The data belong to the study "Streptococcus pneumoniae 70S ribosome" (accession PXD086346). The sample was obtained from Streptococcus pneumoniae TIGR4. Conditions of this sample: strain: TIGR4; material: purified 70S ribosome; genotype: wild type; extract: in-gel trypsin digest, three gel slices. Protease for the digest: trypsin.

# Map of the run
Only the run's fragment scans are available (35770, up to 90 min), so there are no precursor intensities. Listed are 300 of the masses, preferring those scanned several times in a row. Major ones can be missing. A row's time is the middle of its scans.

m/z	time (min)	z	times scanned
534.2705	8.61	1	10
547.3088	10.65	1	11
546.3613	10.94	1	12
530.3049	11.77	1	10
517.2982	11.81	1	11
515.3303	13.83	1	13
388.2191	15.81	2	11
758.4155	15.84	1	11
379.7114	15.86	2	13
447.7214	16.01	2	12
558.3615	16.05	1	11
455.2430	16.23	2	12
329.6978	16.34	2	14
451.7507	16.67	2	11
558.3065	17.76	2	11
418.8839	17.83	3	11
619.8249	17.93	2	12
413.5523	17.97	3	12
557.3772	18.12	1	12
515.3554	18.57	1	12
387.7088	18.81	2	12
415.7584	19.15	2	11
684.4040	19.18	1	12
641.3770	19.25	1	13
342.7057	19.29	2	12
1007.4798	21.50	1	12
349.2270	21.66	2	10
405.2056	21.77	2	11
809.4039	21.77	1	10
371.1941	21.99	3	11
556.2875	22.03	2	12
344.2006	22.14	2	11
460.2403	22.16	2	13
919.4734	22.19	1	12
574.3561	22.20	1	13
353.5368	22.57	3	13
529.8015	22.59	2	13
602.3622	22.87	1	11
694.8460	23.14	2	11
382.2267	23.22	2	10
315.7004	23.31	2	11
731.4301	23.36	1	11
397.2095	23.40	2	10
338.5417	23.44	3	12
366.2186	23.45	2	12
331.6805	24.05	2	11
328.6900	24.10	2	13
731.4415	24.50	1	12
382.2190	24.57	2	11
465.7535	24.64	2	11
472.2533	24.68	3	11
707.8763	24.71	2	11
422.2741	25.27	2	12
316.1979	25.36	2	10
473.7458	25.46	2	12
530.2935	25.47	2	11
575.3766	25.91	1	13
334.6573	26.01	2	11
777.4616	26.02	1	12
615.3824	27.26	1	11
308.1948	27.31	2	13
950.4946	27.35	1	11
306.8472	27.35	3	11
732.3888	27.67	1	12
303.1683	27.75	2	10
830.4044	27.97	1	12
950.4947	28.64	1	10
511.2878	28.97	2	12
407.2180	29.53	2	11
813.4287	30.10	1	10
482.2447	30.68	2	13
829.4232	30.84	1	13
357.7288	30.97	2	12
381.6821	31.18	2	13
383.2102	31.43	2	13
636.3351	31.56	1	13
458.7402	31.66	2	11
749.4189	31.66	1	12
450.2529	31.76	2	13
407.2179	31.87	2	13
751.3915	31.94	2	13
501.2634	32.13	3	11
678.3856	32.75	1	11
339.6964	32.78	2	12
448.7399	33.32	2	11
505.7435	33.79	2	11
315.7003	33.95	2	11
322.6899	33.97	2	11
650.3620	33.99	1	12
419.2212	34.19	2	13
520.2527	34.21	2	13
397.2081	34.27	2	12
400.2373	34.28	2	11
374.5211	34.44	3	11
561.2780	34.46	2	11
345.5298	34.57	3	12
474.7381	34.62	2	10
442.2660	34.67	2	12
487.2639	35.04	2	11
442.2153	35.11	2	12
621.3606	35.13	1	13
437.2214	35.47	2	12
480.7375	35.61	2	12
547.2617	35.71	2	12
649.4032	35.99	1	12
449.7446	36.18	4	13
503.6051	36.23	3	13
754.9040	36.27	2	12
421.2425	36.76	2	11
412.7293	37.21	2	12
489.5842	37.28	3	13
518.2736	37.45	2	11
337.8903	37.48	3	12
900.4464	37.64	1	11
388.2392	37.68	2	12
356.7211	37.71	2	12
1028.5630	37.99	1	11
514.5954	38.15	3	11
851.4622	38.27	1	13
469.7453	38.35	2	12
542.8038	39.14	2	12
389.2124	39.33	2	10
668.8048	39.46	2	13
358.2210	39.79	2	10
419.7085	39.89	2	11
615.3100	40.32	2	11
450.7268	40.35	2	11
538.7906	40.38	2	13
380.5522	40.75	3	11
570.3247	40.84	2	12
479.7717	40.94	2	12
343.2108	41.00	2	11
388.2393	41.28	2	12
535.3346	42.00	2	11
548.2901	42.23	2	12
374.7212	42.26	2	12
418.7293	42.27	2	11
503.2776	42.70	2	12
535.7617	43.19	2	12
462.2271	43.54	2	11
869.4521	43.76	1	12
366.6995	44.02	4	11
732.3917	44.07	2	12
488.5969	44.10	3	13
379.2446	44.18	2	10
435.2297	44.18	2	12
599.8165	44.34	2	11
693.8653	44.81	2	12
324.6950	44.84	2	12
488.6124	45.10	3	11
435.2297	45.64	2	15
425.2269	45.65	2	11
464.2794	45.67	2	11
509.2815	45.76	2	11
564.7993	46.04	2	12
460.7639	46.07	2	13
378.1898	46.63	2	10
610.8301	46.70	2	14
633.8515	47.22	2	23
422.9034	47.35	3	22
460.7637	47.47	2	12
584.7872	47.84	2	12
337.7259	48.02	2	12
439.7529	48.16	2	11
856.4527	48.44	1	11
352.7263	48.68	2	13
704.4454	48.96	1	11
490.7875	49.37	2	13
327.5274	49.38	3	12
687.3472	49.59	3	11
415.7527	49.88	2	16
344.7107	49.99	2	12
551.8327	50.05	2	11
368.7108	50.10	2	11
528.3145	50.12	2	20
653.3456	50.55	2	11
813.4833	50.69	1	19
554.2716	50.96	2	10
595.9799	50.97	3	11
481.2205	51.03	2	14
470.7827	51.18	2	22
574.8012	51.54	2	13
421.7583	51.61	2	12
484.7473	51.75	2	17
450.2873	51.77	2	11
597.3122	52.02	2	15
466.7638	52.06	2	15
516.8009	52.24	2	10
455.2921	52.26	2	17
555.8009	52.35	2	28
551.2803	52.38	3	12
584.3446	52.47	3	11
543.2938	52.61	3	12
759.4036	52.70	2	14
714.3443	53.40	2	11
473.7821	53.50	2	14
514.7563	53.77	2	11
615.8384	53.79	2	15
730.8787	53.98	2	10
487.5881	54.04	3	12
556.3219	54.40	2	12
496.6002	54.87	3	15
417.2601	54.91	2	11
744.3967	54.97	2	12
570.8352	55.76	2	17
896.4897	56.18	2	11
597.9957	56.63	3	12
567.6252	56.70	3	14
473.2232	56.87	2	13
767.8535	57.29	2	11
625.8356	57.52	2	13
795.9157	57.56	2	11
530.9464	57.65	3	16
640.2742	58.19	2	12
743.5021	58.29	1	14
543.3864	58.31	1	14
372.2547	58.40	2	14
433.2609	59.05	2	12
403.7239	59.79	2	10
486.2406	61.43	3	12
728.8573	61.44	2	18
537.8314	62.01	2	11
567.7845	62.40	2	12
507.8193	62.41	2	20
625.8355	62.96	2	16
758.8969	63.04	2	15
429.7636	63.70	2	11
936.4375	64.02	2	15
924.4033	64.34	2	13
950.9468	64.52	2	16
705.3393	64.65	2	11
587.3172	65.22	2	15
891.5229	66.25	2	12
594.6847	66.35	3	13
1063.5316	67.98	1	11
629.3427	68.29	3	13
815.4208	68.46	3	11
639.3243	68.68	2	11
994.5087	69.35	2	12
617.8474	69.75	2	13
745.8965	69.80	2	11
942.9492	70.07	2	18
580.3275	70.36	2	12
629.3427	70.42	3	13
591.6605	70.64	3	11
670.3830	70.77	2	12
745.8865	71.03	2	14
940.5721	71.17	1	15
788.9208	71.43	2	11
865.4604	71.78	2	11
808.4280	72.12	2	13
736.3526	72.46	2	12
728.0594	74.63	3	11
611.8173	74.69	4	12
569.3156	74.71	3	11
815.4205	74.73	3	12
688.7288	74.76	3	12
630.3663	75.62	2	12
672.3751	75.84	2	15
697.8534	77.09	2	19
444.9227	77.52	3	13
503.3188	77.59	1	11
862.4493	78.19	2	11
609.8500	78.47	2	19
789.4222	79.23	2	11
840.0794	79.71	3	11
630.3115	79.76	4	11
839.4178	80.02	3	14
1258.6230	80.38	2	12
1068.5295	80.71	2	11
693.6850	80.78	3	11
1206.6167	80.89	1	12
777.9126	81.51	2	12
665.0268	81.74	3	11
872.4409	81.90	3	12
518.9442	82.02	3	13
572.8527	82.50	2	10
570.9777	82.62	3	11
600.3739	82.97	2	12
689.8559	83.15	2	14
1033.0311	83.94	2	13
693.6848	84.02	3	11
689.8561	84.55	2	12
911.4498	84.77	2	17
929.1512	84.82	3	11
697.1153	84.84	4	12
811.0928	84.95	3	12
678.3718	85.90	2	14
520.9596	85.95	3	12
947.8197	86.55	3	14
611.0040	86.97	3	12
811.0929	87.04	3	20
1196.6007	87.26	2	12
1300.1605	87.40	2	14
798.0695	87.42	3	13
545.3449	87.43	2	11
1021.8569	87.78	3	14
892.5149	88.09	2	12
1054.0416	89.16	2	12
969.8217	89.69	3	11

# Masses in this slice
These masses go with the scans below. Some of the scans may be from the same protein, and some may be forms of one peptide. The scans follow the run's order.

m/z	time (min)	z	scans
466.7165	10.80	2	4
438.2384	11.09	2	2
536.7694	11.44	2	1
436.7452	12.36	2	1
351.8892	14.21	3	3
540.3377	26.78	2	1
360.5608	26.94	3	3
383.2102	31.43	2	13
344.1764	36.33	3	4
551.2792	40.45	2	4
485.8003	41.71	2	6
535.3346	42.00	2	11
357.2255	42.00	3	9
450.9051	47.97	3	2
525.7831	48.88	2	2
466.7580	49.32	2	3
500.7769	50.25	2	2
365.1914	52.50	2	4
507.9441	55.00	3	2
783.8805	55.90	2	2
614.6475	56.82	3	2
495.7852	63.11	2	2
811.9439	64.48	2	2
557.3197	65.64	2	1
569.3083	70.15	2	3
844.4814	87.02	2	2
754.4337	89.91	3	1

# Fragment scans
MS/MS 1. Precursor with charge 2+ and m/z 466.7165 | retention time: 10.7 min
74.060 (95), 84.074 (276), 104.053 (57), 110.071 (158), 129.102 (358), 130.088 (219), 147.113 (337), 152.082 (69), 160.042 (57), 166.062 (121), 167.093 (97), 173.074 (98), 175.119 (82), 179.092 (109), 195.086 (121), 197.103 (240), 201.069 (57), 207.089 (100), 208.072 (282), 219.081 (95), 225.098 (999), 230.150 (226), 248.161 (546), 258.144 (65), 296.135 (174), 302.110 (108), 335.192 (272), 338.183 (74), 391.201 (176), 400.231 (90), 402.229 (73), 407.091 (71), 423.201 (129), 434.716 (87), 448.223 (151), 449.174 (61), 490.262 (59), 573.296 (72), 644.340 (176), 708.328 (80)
Peptide candidates:
* SHAM(ox)NQTK [99%]
From: Large ribosomal subunit protein bL28 (rpmB, P66155)
Matched peaks: 225.098 -> b2 | 248.161 -> y2 | 129.102 -> y1-H2O | 147.113 -> y1 | 197.103 -> a2 | 230.150 -> y2-H2O | 130.088 -> y1-NH3 | 391.201 -> y7-CH4SO^2 | 644.340 -> y6-CH4SO | 296.135 -> b3 | 110.071 -> imm. H | 423.201 -> y7^2 | 207.089 -> b2-H2O | 219.081 -> internal AM(ox) | 74.060 -> imm. T | 434.716 -> precursor-CH4SO^2 | 708.328 -> y6 | 573.296 -> y5-CH4SO | 490.262 -> y4 | 104.053 -> imm. M

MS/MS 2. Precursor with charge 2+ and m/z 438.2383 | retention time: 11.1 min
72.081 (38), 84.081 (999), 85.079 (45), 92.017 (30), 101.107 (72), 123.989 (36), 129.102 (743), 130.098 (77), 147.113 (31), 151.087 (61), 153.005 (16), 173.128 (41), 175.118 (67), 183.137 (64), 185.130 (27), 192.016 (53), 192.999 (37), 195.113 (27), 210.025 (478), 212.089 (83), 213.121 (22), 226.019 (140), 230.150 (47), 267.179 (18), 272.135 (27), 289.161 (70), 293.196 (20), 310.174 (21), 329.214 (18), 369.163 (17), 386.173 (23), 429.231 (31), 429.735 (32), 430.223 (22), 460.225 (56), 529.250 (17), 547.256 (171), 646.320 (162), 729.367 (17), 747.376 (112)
Peptide candidates:
* KTVSGNNR [99%]
From: Large ribosomal subunit protein bL28 (rpmB, P66155)
Matched peaks: 84.081 -> imm. K-NH3 | 547.256 -> y5 | 646.320 -> y6 | 747.376 -> y7 | 101.107 -> a1 | 289.161 -> y2 | 175.118 -> y1 | 460.225 -> y4 | 230.150 -> b2 | 72.081 -> imm. V | 429.735 -> precursor-H2O^2 iso1 | 429.231 -> precursor-H2O^2 | 272.135 -> y2-NH3 | 386.173 -> y3-NH3 | 213.121 -> b2-NH3 | 329.214 -> b3 | 529.250 -> y5-H2O | 729.367 -> y7-H2O

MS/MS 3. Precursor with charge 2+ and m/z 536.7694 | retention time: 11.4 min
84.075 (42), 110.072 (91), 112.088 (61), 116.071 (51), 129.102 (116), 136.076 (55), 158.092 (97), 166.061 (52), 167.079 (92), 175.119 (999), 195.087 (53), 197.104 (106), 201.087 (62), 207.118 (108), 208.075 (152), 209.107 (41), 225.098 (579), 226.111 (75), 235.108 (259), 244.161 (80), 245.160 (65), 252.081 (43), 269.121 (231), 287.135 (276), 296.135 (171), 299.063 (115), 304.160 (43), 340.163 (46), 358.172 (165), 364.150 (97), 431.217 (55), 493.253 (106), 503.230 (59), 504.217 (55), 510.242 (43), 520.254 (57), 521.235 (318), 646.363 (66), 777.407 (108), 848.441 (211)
Relative to scan 1, this peptide measures about 140.11 Da heavier. The peaks in common include scan 1's b2 and b3. Shifted by that mass, divided by the ion's charge: scan 1's y6 to 848.441 (y7 here), y7^2 to 493.253 (y8^2 here).
Peptide candidates:
* SHAMNQTKR [99%]
From: Large ribosomal subunit protein bL28 (rpmB, P66155)
Matched peaks: 175.119 -> y1 | 225.098 -> b2 | 848.441 -> y7 | 296.135 -> b3 | 777.407 -> y6 | 493.253 -> y8^2 | 197.104 -> a2 | 158.092 -> y1-NH3 | 110.072 -> imm. H | 646.363 -> y5 | 112.088 -> imm. R-NH3

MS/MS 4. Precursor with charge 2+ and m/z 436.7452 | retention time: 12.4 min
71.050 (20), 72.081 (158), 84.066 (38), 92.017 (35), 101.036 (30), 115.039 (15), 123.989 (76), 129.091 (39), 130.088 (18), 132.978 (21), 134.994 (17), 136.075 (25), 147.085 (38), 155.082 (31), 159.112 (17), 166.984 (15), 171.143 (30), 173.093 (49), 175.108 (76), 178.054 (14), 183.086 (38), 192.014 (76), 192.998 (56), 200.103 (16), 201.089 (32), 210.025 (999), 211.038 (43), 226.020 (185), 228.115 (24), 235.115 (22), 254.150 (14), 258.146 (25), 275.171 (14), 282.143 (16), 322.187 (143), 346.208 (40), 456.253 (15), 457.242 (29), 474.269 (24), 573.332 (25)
Peptide candidates:
* EAVVQAQK [99%]
From: Membrane protein insertase YidC 2 (yidC2, Q97NI6)
Matched peaks: 72.081 -> imm. V | 173.093 -> a2 | 346.208 -> y3 | 201.089 -> b2 | 457.242 -> y4-NH3 | 573.332 -> y5 | 258.146 -> y2-NH3 | 474.269 -> y4 | 130.088 -> y1-NH3 | 282.143 -> b3-H2O | 456.253 -> y4-H2O | 275.171 -> y2

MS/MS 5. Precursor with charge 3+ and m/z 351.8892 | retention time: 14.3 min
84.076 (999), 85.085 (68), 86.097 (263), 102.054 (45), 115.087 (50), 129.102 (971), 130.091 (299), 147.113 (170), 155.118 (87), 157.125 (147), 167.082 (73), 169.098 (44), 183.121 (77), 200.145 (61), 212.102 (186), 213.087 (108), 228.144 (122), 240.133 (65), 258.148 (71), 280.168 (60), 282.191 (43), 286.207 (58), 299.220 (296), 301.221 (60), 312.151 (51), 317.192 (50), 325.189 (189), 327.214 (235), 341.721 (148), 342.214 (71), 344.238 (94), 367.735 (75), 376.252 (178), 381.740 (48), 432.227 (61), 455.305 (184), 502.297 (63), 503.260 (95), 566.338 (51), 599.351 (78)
Peptide candidates:
* RAVKPNLQK [99%]
From: Large ribosomal subunit protein bL28 (rpmB, P66155)
Matched peaks: 129.102 -> y1-H2O | 299.220 -> a3 | 86.097 -> imm. L/I | 327.214 -> b3 | 325.189 -> b6-NH3^2 | 455.305 -> b4 | 147.113 -> y1 | 228.144 -> b2 | 599.351 -> y5 | 258.148 -> y2-NH3 | 502.297 -> y4

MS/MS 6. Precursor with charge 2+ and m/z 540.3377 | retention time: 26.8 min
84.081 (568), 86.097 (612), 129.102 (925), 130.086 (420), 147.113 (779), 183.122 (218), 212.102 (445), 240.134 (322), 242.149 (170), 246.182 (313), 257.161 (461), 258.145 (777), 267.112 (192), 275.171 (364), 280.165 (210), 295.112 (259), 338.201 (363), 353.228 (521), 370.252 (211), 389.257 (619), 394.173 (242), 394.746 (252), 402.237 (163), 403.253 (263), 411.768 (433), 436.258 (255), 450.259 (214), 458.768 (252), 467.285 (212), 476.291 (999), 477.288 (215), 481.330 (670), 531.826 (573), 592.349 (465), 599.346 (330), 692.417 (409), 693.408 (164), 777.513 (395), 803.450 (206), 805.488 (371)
Relative to scan 5, the neutral mass is about 26.02 Da heavier. Recurring here: scan 5's y1 and y5. Moved by the same mass: scan 5's b3 to 353.228, b4 to 481.330.
Peptide candidates:
* (+26)-RAVKPNLQK [85%]
From: Large ribosomal subunit protein bL28 (rpmB, P66155)
Matched peaks: 129.102 -> y1-H2O | 147.113 -> y1 | 258.145 -> y2-NH3 | 481.330 -> b4 | 86.097 -> imm. L/I | 531.826 -> precursor-NH3^2 | 84.081 -> imm. K-NH3 | 353.228 -> b3 | 257.161 -> y2-H2O | 212.102 -> internal PN | 130.086 -> y1-NH3 | 692.417 -> b6 | 805.488 -> b7 | 275.171 -> y2 | 338.201 -> b6-NH3^2 | 599.346 -> y5 | 403.253 -> b7^2 | 458.768 -> b8-NH3^2 | 394.746 -> b7-NH3^2 | 183.122 -> b1 | 467.285 -> b8^2 | 242.149 -> internal LQ

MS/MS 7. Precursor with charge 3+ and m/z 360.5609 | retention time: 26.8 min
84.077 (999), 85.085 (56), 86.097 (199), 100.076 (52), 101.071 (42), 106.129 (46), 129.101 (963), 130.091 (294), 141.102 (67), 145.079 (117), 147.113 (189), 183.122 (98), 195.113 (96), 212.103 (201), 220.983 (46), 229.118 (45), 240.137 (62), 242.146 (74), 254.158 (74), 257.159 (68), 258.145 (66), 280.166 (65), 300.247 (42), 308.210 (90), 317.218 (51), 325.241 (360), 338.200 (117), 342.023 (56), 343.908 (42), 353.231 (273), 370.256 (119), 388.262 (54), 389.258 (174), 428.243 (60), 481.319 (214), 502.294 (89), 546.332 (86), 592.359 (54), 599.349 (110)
The same neutral mass as scan 6, at another charge and at about the same time. The peaks in common include scan 6's b1, b3, b4, y1 and y5.
Peptide candidates:
* (+26)-RAVKPNLQK [80%]
From: Large ribosomal subunit protein bL28 (rpmB, P66155), if the peptide is right
Matched peaks: 129.101 -> y1-H2O | 325.241 -> a3 | 353.231 -> b3 | 481.319 -> b4 | 86.097 -> imm. L/I | 147.113 -> y1 | 338.200 -> b6-NH3^2 | 599.349 -> y5 | 183.122 -> b1 | 502.294 -> y4 | 254.158 -> b2 | 257.159 -> y2-H2O | 258.145 -> y2-NH3 | 388.262 -> y3 | 101.071 -> imm. Q

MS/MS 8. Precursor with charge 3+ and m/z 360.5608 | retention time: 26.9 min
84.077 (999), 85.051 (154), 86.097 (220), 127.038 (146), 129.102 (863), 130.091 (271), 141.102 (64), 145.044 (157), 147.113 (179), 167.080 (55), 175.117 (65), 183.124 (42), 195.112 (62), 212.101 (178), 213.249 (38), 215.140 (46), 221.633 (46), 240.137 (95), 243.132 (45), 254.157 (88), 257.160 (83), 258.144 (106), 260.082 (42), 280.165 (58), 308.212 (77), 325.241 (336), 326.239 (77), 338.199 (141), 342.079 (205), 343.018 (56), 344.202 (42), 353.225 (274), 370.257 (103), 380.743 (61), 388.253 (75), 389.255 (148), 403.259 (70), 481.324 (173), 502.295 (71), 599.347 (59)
The same neutral mass as scan 6, in a different charge state and at about the same time. Shared peaks include scan 6's b1, b3, b4, b7^2, y1 and y5.
Peptide candidates:
* (+26)-RAVKPNLQK [80%]
From: Large ribosomal subunit protein bL28 (rpmB, P66155), if the peptide is right
Matched peaks: 129.102 -> y1-H2O | 325.241 -> a3 | 353.225 -> b3 | 86.097 -> imm. L/I | 147.113 -> y1 | 481.324 -> b4 | 338.199 -> b6-NH3^2 | 258.144 -> y2-NH3 | 254.157 -> b2 | 257.160 -> y2-H2O | 388.253 -> y3 | 502.295 -> y4 | 403.259 -> b7^2 | 599.347 -> y5 | 183.124 -> b1

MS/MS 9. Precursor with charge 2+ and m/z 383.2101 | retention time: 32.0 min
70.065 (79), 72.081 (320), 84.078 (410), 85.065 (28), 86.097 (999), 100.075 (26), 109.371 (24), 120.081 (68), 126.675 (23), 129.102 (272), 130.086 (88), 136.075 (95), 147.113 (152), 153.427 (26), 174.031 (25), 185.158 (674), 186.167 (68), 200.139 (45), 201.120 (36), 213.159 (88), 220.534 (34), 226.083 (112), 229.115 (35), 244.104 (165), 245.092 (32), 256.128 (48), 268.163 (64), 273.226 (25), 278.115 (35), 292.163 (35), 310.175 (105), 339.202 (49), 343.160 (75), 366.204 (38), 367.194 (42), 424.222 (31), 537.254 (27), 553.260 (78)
Peptide candidates: unassigned

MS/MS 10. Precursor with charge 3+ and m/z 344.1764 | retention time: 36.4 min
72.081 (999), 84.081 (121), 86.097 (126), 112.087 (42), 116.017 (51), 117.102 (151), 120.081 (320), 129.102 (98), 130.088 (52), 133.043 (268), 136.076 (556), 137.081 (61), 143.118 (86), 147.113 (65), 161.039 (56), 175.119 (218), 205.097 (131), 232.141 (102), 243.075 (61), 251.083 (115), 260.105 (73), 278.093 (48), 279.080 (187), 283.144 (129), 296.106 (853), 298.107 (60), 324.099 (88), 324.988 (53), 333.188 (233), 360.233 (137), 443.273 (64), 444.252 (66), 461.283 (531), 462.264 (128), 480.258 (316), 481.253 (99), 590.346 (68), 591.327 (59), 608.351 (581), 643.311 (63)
Peptide candidates:
* VC(cam)YFTGRK [99%]
From: Large ribosomal subunit protein bL28 (rpmB, P66155)
Matched peaks: 72.081 -> imm. V | 296.106 -> internal C(cam)Y-CO | 608.351 -> y5 | 136.076 -> imm. Y | 461.283 -> y4 | 120.081 -> imm. F | 133.043 -> imm. C(cam) | 360.233 -> y3 | 84.081 -> imm. K-NH3 | 129.102 -> y1-H2O | 324.099 -> internal C(cam)Y | 260.105 -> b2 | 590.346 -> y5-H2O | 444.252 -> y4-NH3 | 147.113 -> y1 | 443.273 -> y4-H2O | 137.081 -> imm. Y iso1 | 591.327 -> y5-NH3 | 130.088 -> y1-NH3 | 112.087 -> imm. R-NH3

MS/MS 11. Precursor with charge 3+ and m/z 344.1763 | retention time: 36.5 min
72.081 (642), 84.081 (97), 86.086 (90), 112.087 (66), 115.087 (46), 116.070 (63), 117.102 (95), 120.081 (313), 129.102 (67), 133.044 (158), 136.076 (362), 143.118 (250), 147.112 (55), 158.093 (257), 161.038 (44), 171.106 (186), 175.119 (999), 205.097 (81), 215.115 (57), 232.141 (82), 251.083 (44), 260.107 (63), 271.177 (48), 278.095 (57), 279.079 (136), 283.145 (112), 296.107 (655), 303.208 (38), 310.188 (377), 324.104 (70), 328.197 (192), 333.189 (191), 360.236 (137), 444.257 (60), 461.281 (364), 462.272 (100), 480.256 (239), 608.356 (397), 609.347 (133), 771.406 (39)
The same precursor as scan 10 and at about the same time. The peaks in common include that scan's b2, y1, y3, y4 and y5.
Peptide candidates:
* VC(cam)YFTGRK [99%]
From: Large ribosomal subunit protein bL28 (rpmB, P66155)
Matched peaks: 72.081 -> imm. V | 608.356 -> y5 | 461.281 -> y4 | 136.076 -> imm. Y | 120.081 -> imm. F | 133.044 -> imm. C(cam) | 360.236 -> y3 | 84.081 -> imm. K-NH3 | 129.102 -> y1-H2O | 112.087 -> imm. R-NH3 | 260.107 -> b2 | 444.257 -> y4-NH3 | 147.112 -> y1 | 771.406 -> y6 | 303.208 -> y2

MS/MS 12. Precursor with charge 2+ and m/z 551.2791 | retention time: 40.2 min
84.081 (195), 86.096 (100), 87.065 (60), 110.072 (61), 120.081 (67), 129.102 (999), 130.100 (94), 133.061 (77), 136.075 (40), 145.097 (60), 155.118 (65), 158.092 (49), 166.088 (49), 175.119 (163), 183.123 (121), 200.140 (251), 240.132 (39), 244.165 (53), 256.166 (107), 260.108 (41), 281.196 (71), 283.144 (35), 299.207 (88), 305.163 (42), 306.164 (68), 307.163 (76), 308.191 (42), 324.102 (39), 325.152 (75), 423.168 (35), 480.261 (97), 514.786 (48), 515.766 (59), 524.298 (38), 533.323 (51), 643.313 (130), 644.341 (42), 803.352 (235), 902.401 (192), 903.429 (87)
Peptide candidates:
* AKVC(cam)YFTGR [99%]
From: Large ribosomal subunit protein bL28 (rpmB, P66155)
Matched peaks: 200.140 -> b2 | 803.352 -> y6 | 84.081 -> imm. K-NH3 | 902.401 -> y7 | 175.119 -> y1 | 643.313 -> y5 | 480.261 -> y4 | 299.207 -> b3 | 281.196 -> b3-H2O | 120.081 -> imm. F | 515.766 -> y8^2 | 158.092 -> y1-NH3 | 136.075 -> imm. Y | 423.168 -> internal VC(cam)Y

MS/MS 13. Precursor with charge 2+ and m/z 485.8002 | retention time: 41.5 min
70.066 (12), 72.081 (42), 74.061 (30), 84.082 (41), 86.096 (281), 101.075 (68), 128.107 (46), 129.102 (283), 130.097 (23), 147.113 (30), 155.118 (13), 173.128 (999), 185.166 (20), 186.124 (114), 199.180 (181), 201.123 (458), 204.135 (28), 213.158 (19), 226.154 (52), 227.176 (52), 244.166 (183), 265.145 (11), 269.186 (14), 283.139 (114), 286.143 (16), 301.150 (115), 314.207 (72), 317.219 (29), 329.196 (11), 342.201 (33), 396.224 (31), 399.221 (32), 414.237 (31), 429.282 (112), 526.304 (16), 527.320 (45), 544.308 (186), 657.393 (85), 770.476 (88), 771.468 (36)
Peptide candidates:
* TVLIDGKPK [99%]
From: Large ribosomal subunit protein bL28 (rpmB, P66155)
Matched peaks: 173.128 -> a2 | 201.123 -> b2 | 129.102 -> y1-H2O | 86.096 -> imm. L/I | 544.308 -> y5 | 244.166 -> y2 | 199.180 -> internal LI-CO | 301.150 -> internal DGK | 186.124 -> internal GK | 429.282 -> y4 | 770.476 -> y7 | 657.393 -> y6 | 314.207 -> b3 | 227.176 -> internal LI | 226.154 -> y2-H2O | 72.081 -> imm. V | 84.082 -> imm. K-NH3 | 342.201 -> internal LID | 399.221 -> internal LIDG | 414.237 -> internal IDGK | 147.113 -> y1 | 74.061 -> a1 | 185.166 -> internal VL-CO | 213.158 -> internal VL | 526.304 -> y5-H2O | 70.066 -> imm. P | 329.196 -> y6^2

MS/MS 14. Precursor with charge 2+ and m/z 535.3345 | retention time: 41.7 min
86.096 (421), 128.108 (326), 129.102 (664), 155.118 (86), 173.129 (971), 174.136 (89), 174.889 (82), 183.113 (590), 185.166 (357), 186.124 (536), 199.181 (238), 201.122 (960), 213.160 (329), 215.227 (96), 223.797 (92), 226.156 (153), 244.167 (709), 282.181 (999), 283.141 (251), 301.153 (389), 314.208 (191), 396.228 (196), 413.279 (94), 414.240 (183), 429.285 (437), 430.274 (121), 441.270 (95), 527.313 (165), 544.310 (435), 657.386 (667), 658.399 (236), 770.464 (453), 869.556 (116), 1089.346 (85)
Compared with scan 13, this peptide measures about 99.07 Da heavier. Recurring here: that scan's y2, y4, y5, y6 and y7. Shifted by that mass: that scan's b3 to 413.279 (b4 here).
Peptide candidates:
* VTVLIDGKPK [99%]
From: Large ribosomal subunit protein bL28 (rpmB, P66155)
Matched peaks: 282.181 -> b3-H2O | 173.129 -> a2 | 201.122 -> b2 | 244.167 -> y2 | 657.386 -> y6 | 129.102 -> y1-H2O | 183.113 -> b2-H2O | 186.124 -> internal GK | 770.464 -> y7 | 429.285 -> y4 | 544.310 -> y5 | 86.096 -> imm. L/I | 301.153 -> internal DGK | 185.166 -> internal VL-CO | 213.160 -> internal VL | 314.208 -> internal TVL | 226.156 -> y2-H2O | 869.556 -> y8 | 441.270 -> internal VLID | 413.279 -> b4

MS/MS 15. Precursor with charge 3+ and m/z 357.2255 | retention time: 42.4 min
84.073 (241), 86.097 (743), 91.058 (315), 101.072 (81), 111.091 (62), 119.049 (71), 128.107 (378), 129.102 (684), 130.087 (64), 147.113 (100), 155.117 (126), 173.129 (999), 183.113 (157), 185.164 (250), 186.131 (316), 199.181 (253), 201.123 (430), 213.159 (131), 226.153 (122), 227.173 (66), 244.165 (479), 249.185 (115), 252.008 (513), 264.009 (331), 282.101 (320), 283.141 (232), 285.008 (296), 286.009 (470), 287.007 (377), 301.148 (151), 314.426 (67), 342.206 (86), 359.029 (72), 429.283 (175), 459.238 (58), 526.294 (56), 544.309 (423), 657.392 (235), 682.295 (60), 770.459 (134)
Same neutral mass as scan 14, in a different charge state. The peaks in common include that scan's b2, y2, y4, y5 and y6.
Peptide candidates:
* VTVLIDGKPK [99%]
From: Large ribosomal subunit protein bL28 (rpmB, P66155)
Matched peaks: 173.129 -> a2 | 86.097 -> imm. L/I | 129.102 -> y1-H2O | 244.165 -> y2 | 201.123 -> b2 | 544.309 -> y5 | 657.392 -> y6 | 429.283 -> y4 | 183.113 -> b2-H2O | 301.148 -> internal DGK | 226.153 -> y2-H2O | 147.113 -> y1 | 130.087 -> y1-NH3 | 526.294 -> y5-H2O

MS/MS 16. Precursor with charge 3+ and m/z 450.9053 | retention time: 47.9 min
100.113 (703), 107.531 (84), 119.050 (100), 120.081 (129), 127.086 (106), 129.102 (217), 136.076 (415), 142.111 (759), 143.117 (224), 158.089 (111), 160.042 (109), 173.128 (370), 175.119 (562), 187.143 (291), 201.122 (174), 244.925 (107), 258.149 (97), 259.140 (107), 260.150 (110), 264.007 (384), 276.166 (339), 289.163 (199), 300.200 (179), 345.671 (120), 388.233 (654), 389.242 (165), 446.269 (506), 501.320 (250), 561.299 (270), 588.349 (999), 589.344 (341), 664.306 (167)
Peptide candidates:
* GDKEAYVSLVNR [99%]
From: Polysaccharide biosynthesis protein (SP_1272, A0A0H2UQB0)
Matched peaks: 588.349 -> y5 | 388.233 -> y3 | 175.119 -> y1 | 136.076 -> imm. Y | 501.320 -> y4 | 289.163 -> y2 | 664.306 -> b6

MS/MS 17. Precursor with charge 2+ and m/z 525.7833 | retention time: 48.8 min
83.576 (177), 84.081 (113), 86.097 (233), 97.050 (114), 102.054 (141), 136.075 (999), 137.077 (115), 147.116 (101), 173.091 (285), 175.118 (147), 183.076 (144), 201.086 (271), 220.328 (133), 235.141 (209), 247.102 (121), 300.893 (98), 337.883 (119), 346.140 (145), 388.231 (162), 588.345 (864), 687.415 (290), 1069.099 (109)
Relative to scan 16, the neutral mass is about 300.14 Da lighter. Recurring here: scan 16's y1, y3 and y5.
Peptide candidates:
* EAYVSLVNR [99%]
From: Polysaccharide biosynthesis protein (SP_1272, A0A0H2UQB0)
Matched peaks: 136.075 -> imm. Y | 588.345 -> y5 | 687.415 -> y6 | 173.091 -> a2 | 201.086 -> b2 | 86.097 -> imm. L/I | 388.231 -> y3 | 175.118 -> y1 | 346.140 -> b3-H2O | 183.076 -> b2-H2O | 102.054 -> a1 | 137.077 -> imm. Y iso1

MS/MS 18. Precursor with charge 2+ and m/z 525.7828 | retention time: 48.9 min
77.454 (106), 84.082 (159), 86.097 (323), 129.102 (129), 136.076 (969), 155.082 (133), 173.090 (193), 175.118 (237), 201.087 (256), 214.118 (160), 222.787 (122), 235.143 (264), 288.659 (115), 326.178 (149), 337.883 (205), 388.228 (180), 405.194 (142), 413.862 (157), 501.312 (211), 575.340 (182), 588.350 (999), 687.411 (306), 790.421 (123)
The same precursor as scan 17 and at about the same time. The peaks in common include scan 17's b2, y1, y3, y5 and y6.
Peptide candidates:
* EAYVSLVNR [99%]
From: Polysaccharide biosynthesis protein (SP_1272, A0A0H2UQB0)
Matched peaks: 588.350 -> y5 | 136.076 -> imm. Y | 86.097 -> imm. L/I | 687.411 -> y6 | 201.087 -> b2 | 175.118 -> y1 | 501.312 -> y4 | 173.090 -> a2 | 388.228 -> y3 | 214.118 -> internal VN

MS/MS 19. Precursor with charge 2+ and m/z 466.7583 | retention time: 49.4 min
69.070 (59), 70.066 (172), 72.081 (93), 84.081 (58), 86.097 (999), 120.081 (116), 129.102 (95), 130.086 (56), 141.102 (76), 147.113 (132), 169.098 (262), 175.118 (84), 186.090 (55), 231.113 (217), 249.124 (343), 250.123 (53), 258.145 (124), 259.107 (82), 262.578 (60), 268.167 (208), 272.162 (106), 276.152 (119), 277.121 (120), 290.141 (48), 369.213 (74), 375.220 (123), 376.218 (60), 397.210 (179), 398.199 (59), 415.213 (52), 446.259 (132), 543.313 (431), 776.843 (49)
Peptide candidates:
* EFIPAVEK [99%]
From: Elongation factor G (fusA, P64022)
Matched peaks: 86.097 -> imm. L/I | 543.313 -> y5 | 249.124 -> a2 | 169.098 -> internal PA | 268.167 -> internal PAV | 397.210 -> internal PAVE | 70.066 -> imm. P | 147.113 -> y1 | 446.259 -> y4 | 258.145 -> y2-H2O | 375.220 -> y3 | 277.121 -> b2 | 276.152 -> y2 | 120.081 -> imm. F | 272.162 -> y5^2 | 129.102 -> y1-H2O | 72.081 -> imm. V | 259.107 -> b2-H2O | 141.102 -> internal PA-CO | 84.081 -> imm. K-NH3 | 130.086 -> y1-NH3

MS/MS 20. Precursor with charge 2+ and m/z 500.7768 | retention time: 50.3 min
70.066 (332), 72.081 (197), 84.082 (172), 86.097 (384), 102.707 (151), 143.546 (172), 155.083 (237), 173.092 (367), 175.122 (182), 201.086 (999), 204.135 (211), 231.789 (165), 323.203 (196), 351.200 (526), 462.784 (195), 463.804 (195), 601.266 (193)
Peptide candidates:
* AEVPGPVFGK [30%]
From: Potassium uptake protein, Trk family (SP_0479, A0A0H2UNU3), if the peptide is right
Matched peaks: 201.086 -> b2 | 351.200 -> y3 | 173.092 -> a2 | 70.066 -> imm. P | 155.083 -> internal PG | 204.135 -> y2 | 72.081 -> imm. V | 84.082 -> imm. K-NH3

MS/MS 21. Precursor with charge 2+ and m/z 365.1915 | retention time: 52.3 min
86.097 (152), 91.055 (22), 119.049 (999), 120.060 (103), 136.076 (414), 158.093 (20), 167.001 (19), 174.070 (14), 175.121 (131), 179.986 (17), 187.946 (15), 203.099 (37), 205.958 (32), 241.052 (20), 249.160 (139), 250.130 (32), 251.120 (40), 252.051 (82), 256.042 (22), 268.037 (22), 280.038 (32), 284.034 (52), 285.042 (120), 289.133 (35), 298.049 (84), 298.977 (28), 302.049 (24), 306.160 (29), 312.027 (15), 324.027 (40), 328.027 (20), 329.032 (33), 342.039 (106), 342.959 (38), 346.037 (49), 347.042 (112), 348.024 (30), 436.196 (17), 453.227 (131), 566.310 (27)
Peptide candidates: no peptide assigned

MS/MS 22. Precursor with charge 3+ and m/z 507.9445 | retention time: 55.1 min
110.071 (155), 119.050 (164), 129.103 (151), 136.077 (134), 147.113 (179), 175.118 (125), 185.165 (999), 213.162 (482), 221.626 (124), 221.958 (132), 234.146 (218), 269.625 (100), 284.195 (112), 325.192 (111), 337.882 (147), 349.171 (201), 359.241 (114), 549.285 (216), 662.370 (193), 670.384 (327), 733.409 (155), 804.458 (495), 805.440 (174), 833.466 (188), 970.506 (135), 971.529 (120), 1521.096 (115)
Peptide candidates:
* VLNPQHYPVDLAR [99%]
From: Nicotinate phosphoribosyltransferase (SP_1421, A0A0H2UQS6)
Matched peaks: 185.165 -> a2 | 213.162 -> b2 | 670.384 -> y6 | 833.466 -> y7 | 110.071 -> imm. H | 970.506 -> y8 | 136.077 -> imm. Y | 175.118 -> y1 | 359.241 -> y3
Probable co-eluting peptide: VLAALSIDSK, charge 2, m/z 508.80; its peaks: 147.113 -> y1 | 234.146 -> y2 | 284.195 -> b3 | 349.171 -> y3 | 549.285 -> y5 | 662.370 -> y6 | 733.409 -> y7

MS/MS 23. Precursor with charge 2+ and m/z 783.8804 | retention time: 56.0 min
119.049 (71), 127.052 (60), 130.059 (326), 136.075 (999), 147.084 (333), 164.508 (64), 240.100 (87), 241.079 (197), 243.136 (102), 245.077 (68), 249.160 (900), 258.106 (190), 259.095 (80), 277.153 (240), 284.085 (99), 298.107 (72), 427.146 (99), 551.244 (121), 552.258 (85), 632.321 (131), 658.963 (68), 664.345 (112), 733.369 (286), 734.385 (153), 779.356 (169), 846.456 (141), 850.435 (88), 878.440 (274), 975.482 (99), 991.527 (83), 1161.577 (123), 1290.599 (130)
Peptide candidates:
* YLEGEEITNEELK [99%]
From: Elongation factor G (fusA, P64022)
Matched peaks: 136.075 -> imm. Y | 249.160 -> a2 | 733.369 -> y6 | 277.153 -> b2 | 846.456 -> y7 | 632.321 -> y5 | 1290.599 -> y11

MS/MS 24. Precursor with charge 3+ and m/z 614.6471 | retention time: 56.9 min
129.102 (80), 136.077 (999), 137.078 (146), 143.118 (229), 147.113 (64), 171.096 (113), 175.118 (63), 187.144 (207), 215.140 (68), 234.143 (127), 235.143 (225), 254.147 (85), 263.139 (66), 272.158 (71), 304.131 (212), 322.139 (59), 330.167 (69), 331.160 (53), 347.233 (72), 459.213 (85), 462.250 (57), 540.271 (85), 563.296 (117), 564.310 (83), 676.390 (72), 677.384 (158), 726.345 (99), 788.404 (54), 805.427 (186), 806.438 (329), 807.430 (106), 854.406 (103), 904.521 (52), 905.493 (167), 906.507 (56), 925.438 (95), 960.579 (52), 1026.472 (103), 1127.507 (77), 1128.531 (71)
Peptide candidates:
* GITITSAATTAQWNNHR [90%]
From: Elongation factor G (fusA, P64022)
Matched peaks: 143.118 -> a2 | 1026.472 -> y8 | 854.406 -> y6 | 726.345 -> y5 | 925.438 -> y7 | 540.271 -> y4 | 254.147 -> b3-H2O | 272.158 -> b3 | 175.118 -> y1

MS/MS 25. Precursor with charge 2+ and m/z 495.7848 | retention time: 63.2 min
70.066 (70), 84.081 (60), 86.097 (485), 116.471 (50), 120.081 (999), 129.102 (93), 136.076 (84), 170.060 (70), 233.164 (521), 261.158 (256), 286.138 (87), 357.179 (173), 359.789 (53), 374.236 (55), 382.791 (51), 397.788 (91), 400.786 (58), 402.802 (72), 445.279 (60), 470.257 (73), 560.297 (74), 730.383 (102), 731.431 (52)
Peptide candidates:
* FLGIDAINK [99%]
From: Probable transketolase (tkt, P22976)
Matched peaks: 120.081 -> imm. F | 233.164 -> a2 | 86.097 -> imm. L/I | 261.158 -> b2 | 357.179 -> internal GIDA | 129.102 -> y1-H2O | 286.138 -> internal GID | 560.297 -> y5 | 84.081 -> imm. K-NH3 | 445.279 -> y4 | 374.236 -> y3

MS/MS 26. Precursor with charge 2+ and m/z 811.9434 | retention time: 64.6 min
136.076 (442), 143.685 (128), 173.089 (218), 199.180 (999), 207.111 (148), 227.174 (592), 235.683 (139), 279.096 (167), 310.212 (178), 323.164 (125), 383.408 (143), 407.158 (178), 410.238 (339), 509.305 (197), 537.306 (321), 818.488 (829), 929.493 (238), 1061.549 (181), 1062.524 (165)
Peptide candidates:
* LITAYDQPALGAVYK [90%]
From: Nicotinate phosphoribosyltransferase (SP_1421, A0A0H2UQS6)
Matched peaks: 199.180 -> a2 | 818.488 -> y8 | 227.174 -> b2 | 136.076 -> imm. Y | 410.238 -> internal QPAL | 537.306 -> y5 | 929.493 -> y9-NH3 | 509.305 -> internal PALGAV | 1061.549 -> y10 | 407.158 -> internal YDQ | 310.212 -> b3-H2O | 279.096 -> internal YD

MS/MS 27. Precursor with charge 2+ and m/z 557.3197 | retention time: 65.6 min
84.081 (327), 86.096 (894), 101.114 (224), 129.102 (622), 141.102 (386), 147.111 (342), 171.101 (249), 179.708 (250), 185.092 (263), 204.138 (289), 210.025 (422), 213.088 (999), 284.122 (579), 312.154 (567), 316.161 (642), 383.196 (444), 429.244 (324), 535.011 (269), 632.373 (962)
Peptide candidates:
* APDVVPFAIGK [99%]
From: Carbohydrate ABC transporter substrate-binding protein (SP_0092, A0A0H2UMY0)
Matched peaks: 213.088 -> internal PD | 632.373 -> y6 | 86.096 -> imm. L/I | 316.161 -> internal PFA | 129.102 -> y1-H2O | 284.122 -> b3 | 312.154 -> internal PDV | 383.196 -> b4 | 141.102 -> a2 | 147.111 -> y1 | 84.081 -> imm. K-NH3 | 204.138 -> y2 | 185.092 -> internal PD-CO

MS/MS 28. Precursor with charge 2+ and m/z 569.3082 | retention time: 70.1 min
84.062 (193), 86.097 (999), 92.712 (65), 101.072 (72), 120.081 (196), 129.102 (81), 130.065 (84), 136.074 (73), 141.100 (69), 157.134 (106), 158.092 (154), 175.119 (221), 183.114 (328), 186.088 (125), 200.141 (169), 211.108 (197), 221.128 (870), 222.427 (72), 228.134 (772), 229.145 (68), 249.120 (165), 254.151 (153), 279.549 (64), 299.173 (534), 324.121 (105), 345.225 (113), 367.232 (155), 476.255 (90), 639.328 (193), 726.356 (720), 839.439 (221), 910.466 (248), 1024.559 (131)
Peptide candidates:
* LNALSYMGIR [99%]
From: Polysaccharide biosynthesis protein (SP_1272, A0A0H2UQB0)
Matched peaks: 86.097 -> imm. L/I | 228.134 -> b2 | 726.356 -> y6 | 299.173 -> b3 | 910.466 -> y8 | 839.439 -> y7 | 175.119 -> y1 | 211.108 -> b2-NH3 | 639.328 -> y5 | 200.141 -> a2 | 158.092 -> y1-NH3 | 186.088 -> internal NA | 345.225 -> y3 | 136.074 -> imm. Y

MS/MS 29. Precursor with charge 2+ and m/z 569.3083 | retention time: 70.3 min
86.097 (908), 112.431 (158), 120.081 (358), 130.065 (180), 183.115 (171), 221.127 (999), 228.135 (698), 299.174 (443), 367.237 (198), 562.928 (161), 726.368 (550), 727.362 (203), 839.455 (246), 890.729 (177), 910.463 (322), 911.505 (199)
The same precursor as scan 28 and at about the same time. Recurring here: that scan's b2, b3, y6 and y7.
Peptide candidates:
* LNALSYMGIR [90%]
From: Polysaccharide biosynthesis protein (SP_1272, A0A0H2UQB0)
Matched peaks: 86.097 -> imm. L/I | 228.135 -> b2 | 726.368 -> y6 | 299.174 -> b3 | 839.455 -> y7

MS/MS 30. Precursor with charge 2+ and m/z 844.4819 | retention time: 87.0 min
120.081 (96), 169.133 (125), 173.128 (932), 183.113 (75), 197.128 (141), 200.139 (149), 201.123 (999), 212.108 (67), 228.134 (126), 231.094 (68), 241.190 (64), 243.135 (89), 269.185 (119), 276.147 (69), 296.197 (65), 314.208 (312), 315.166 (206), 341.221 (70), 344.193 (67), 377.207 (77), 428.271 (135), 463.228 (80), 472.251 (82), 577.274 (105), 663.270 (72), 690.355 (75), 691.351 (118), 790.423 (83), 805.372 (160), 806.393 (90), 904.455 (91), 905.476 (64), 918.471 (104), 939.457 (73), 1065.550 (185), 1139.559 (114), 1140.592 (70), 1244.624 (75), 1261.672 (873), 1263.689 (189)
Peptide candidates:
* TVLLPVFQVQMVASR [99%]
From: Membrane protein insertase YidC 2 (yidC2, Q97NI6)
Matched peaks: 201.123 -> b2 | 173.128 -> a2 | 1261.672 -> y11 | 314.208 -> b3 | 1065.550 -> y9 | 200.139 -> internal QV-CO | 197.128 -> internal PV | 228.134 -> internal QV | 169.133 -> internal PV-CO | 691.351 -> y6 | 120.081 -> imm. F | 790.423 -> y7 | 183.113 -> b2-H2O | 296.197 -> b3-H2O

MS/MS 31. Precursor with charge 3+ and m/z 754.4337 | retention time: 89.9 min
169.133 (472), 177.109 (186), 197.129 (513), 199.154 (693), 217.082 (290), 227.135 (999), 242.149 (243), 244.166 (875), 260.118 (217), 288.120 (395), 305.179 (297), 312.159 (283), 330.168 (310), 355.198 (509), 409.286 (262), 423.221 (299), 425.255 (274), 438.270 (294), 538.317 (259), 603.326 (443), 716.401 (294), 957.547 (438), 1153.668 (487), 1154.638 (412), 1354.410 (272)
Peptide candidates:
* IILESINVPEPVIQLMVEPK [90%]
From: Elongation factor G (fusA, P64022)
Matched peaks: 244.166 -> y2 | 197.129 -> internal VP | 355.198 -> y3-H2O | 1153.668 -> y10 | 169.133 -> internal VP-CO | 603.326 -> y5 | 957.547 -> y8 | 330.168 -> internal LES | 438.270 -> internal PVIQ | 716.401 -> y6 | 217.082 -> internal ES | 538.317 -> b5-H2O | 242.149 -> internal IQ

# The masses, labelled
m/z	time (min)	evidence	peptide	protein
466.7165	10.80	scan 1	SHAM(ox)NQTK	rpmB
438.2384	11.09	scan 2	KTVSGNNR	rpmB
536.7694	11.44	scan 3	SHAMNQTKR	rpmB
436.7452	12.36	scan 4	EAVVQAQK	yidC2
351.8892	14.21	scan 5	RAVKPNLQK	rpmB
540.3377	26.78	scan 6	(+26)-RAVKPNLQK	rpmB
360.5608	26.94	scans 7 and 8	(+26)-RAVKPNLQK (uncertain)	rpmB, if the peptide is right
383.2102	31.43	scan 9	unassigned	-
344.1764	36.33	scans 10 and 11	VC(cam)YFTGRK	rpmB
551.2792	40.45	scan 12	AKVC(cam)YFTGR	rpmB
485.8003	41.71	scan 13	TVLIDGKPK	rpmB
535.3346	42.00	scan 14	VTVLIDGKPK	rpmB
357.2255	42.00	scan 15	VTVLIDGKPK	rpmB
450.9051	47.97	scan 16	GDKEAYVSLVNR	Polysaccharide biosynthesis protein (A0A0H2UQB0)
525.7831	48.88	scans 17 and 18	EAYVSLVNR	Polysaccharide biosynthesis protein (A0A0H2UQB0)
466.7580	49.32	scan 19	EFIPAVEK	fusA
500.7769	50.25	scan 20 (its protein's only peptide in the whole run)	AEVPGPVFGK (only a guess)	Potassium uptake protein, Trk family (A0A0H2UNU3), if the peptide is right (rests on one peptide)
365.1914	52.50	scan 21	unassigned	-
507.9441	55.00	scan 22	VLNPQHYPVDLAR	Nicotinate phosphoribosyltransferase (A0A0H2UQS6)
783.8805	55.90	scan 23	YLEGEEITNEELK	fusA
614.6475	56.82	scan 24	GITITSAATTAQWNNHR	fusA
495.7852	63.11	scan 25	FLGIDAINK	tkt
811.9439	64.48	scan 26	LITAYDQPALGAVYK	Nicotinate phosphoribosyltransferase (A0A0H2UQS6)
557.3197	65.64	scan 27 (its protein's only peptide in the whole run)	APDVVPFAIGK	SP_0092 (rests on one peptide)
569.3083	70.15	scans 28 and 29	LNALSYMGIR	Polysaccharide biosynthesis protein (A0A0H2UQB0)
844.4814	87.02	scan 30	TVLLPVFQVQMVASR	yidC2
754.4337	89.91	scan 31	IILESINVPEPVIQLMVEPK	fusA

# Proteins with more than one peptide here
- Scans 1, 2, 3, 5, 6, 10, 11, 12, 13, 14 and 15: 8 peptides of Large ribosomal subunit protein bL28 (rpmB, P66155). These scans cover residues 2-45 of its 62 residues. Scans 7 and 8 may belong here too.
- Scans 4 and 30: 2 peptides of Membrane protein insertase YidC 2 (yidC2, Q97NI6). These scans cover residues 71-85 and 250-257 of its 274 residues.
- Scans 16, 17, 18, 28 and 29: 3 peptides of Polysaccharide biosynthesis protein (SP_1272, A0A0H2UQB0). These scans cover residues 6-15 and 277-288 of its 495 residues.
- Scans 19, 23, 24 and 31: 4 peptides of Elongation factor G (fusA, P64022). These scans cover residues 60-76, 229-241, 395-414 and 535-542 of its 693 residues.
- Scans 22 and 26: 2 peptides of Nicotinate phosphoribosyltransferase (SP_1421, A0A0H2UQS6). These scans cover residues 315-329 and 450-462 of its 486 residues.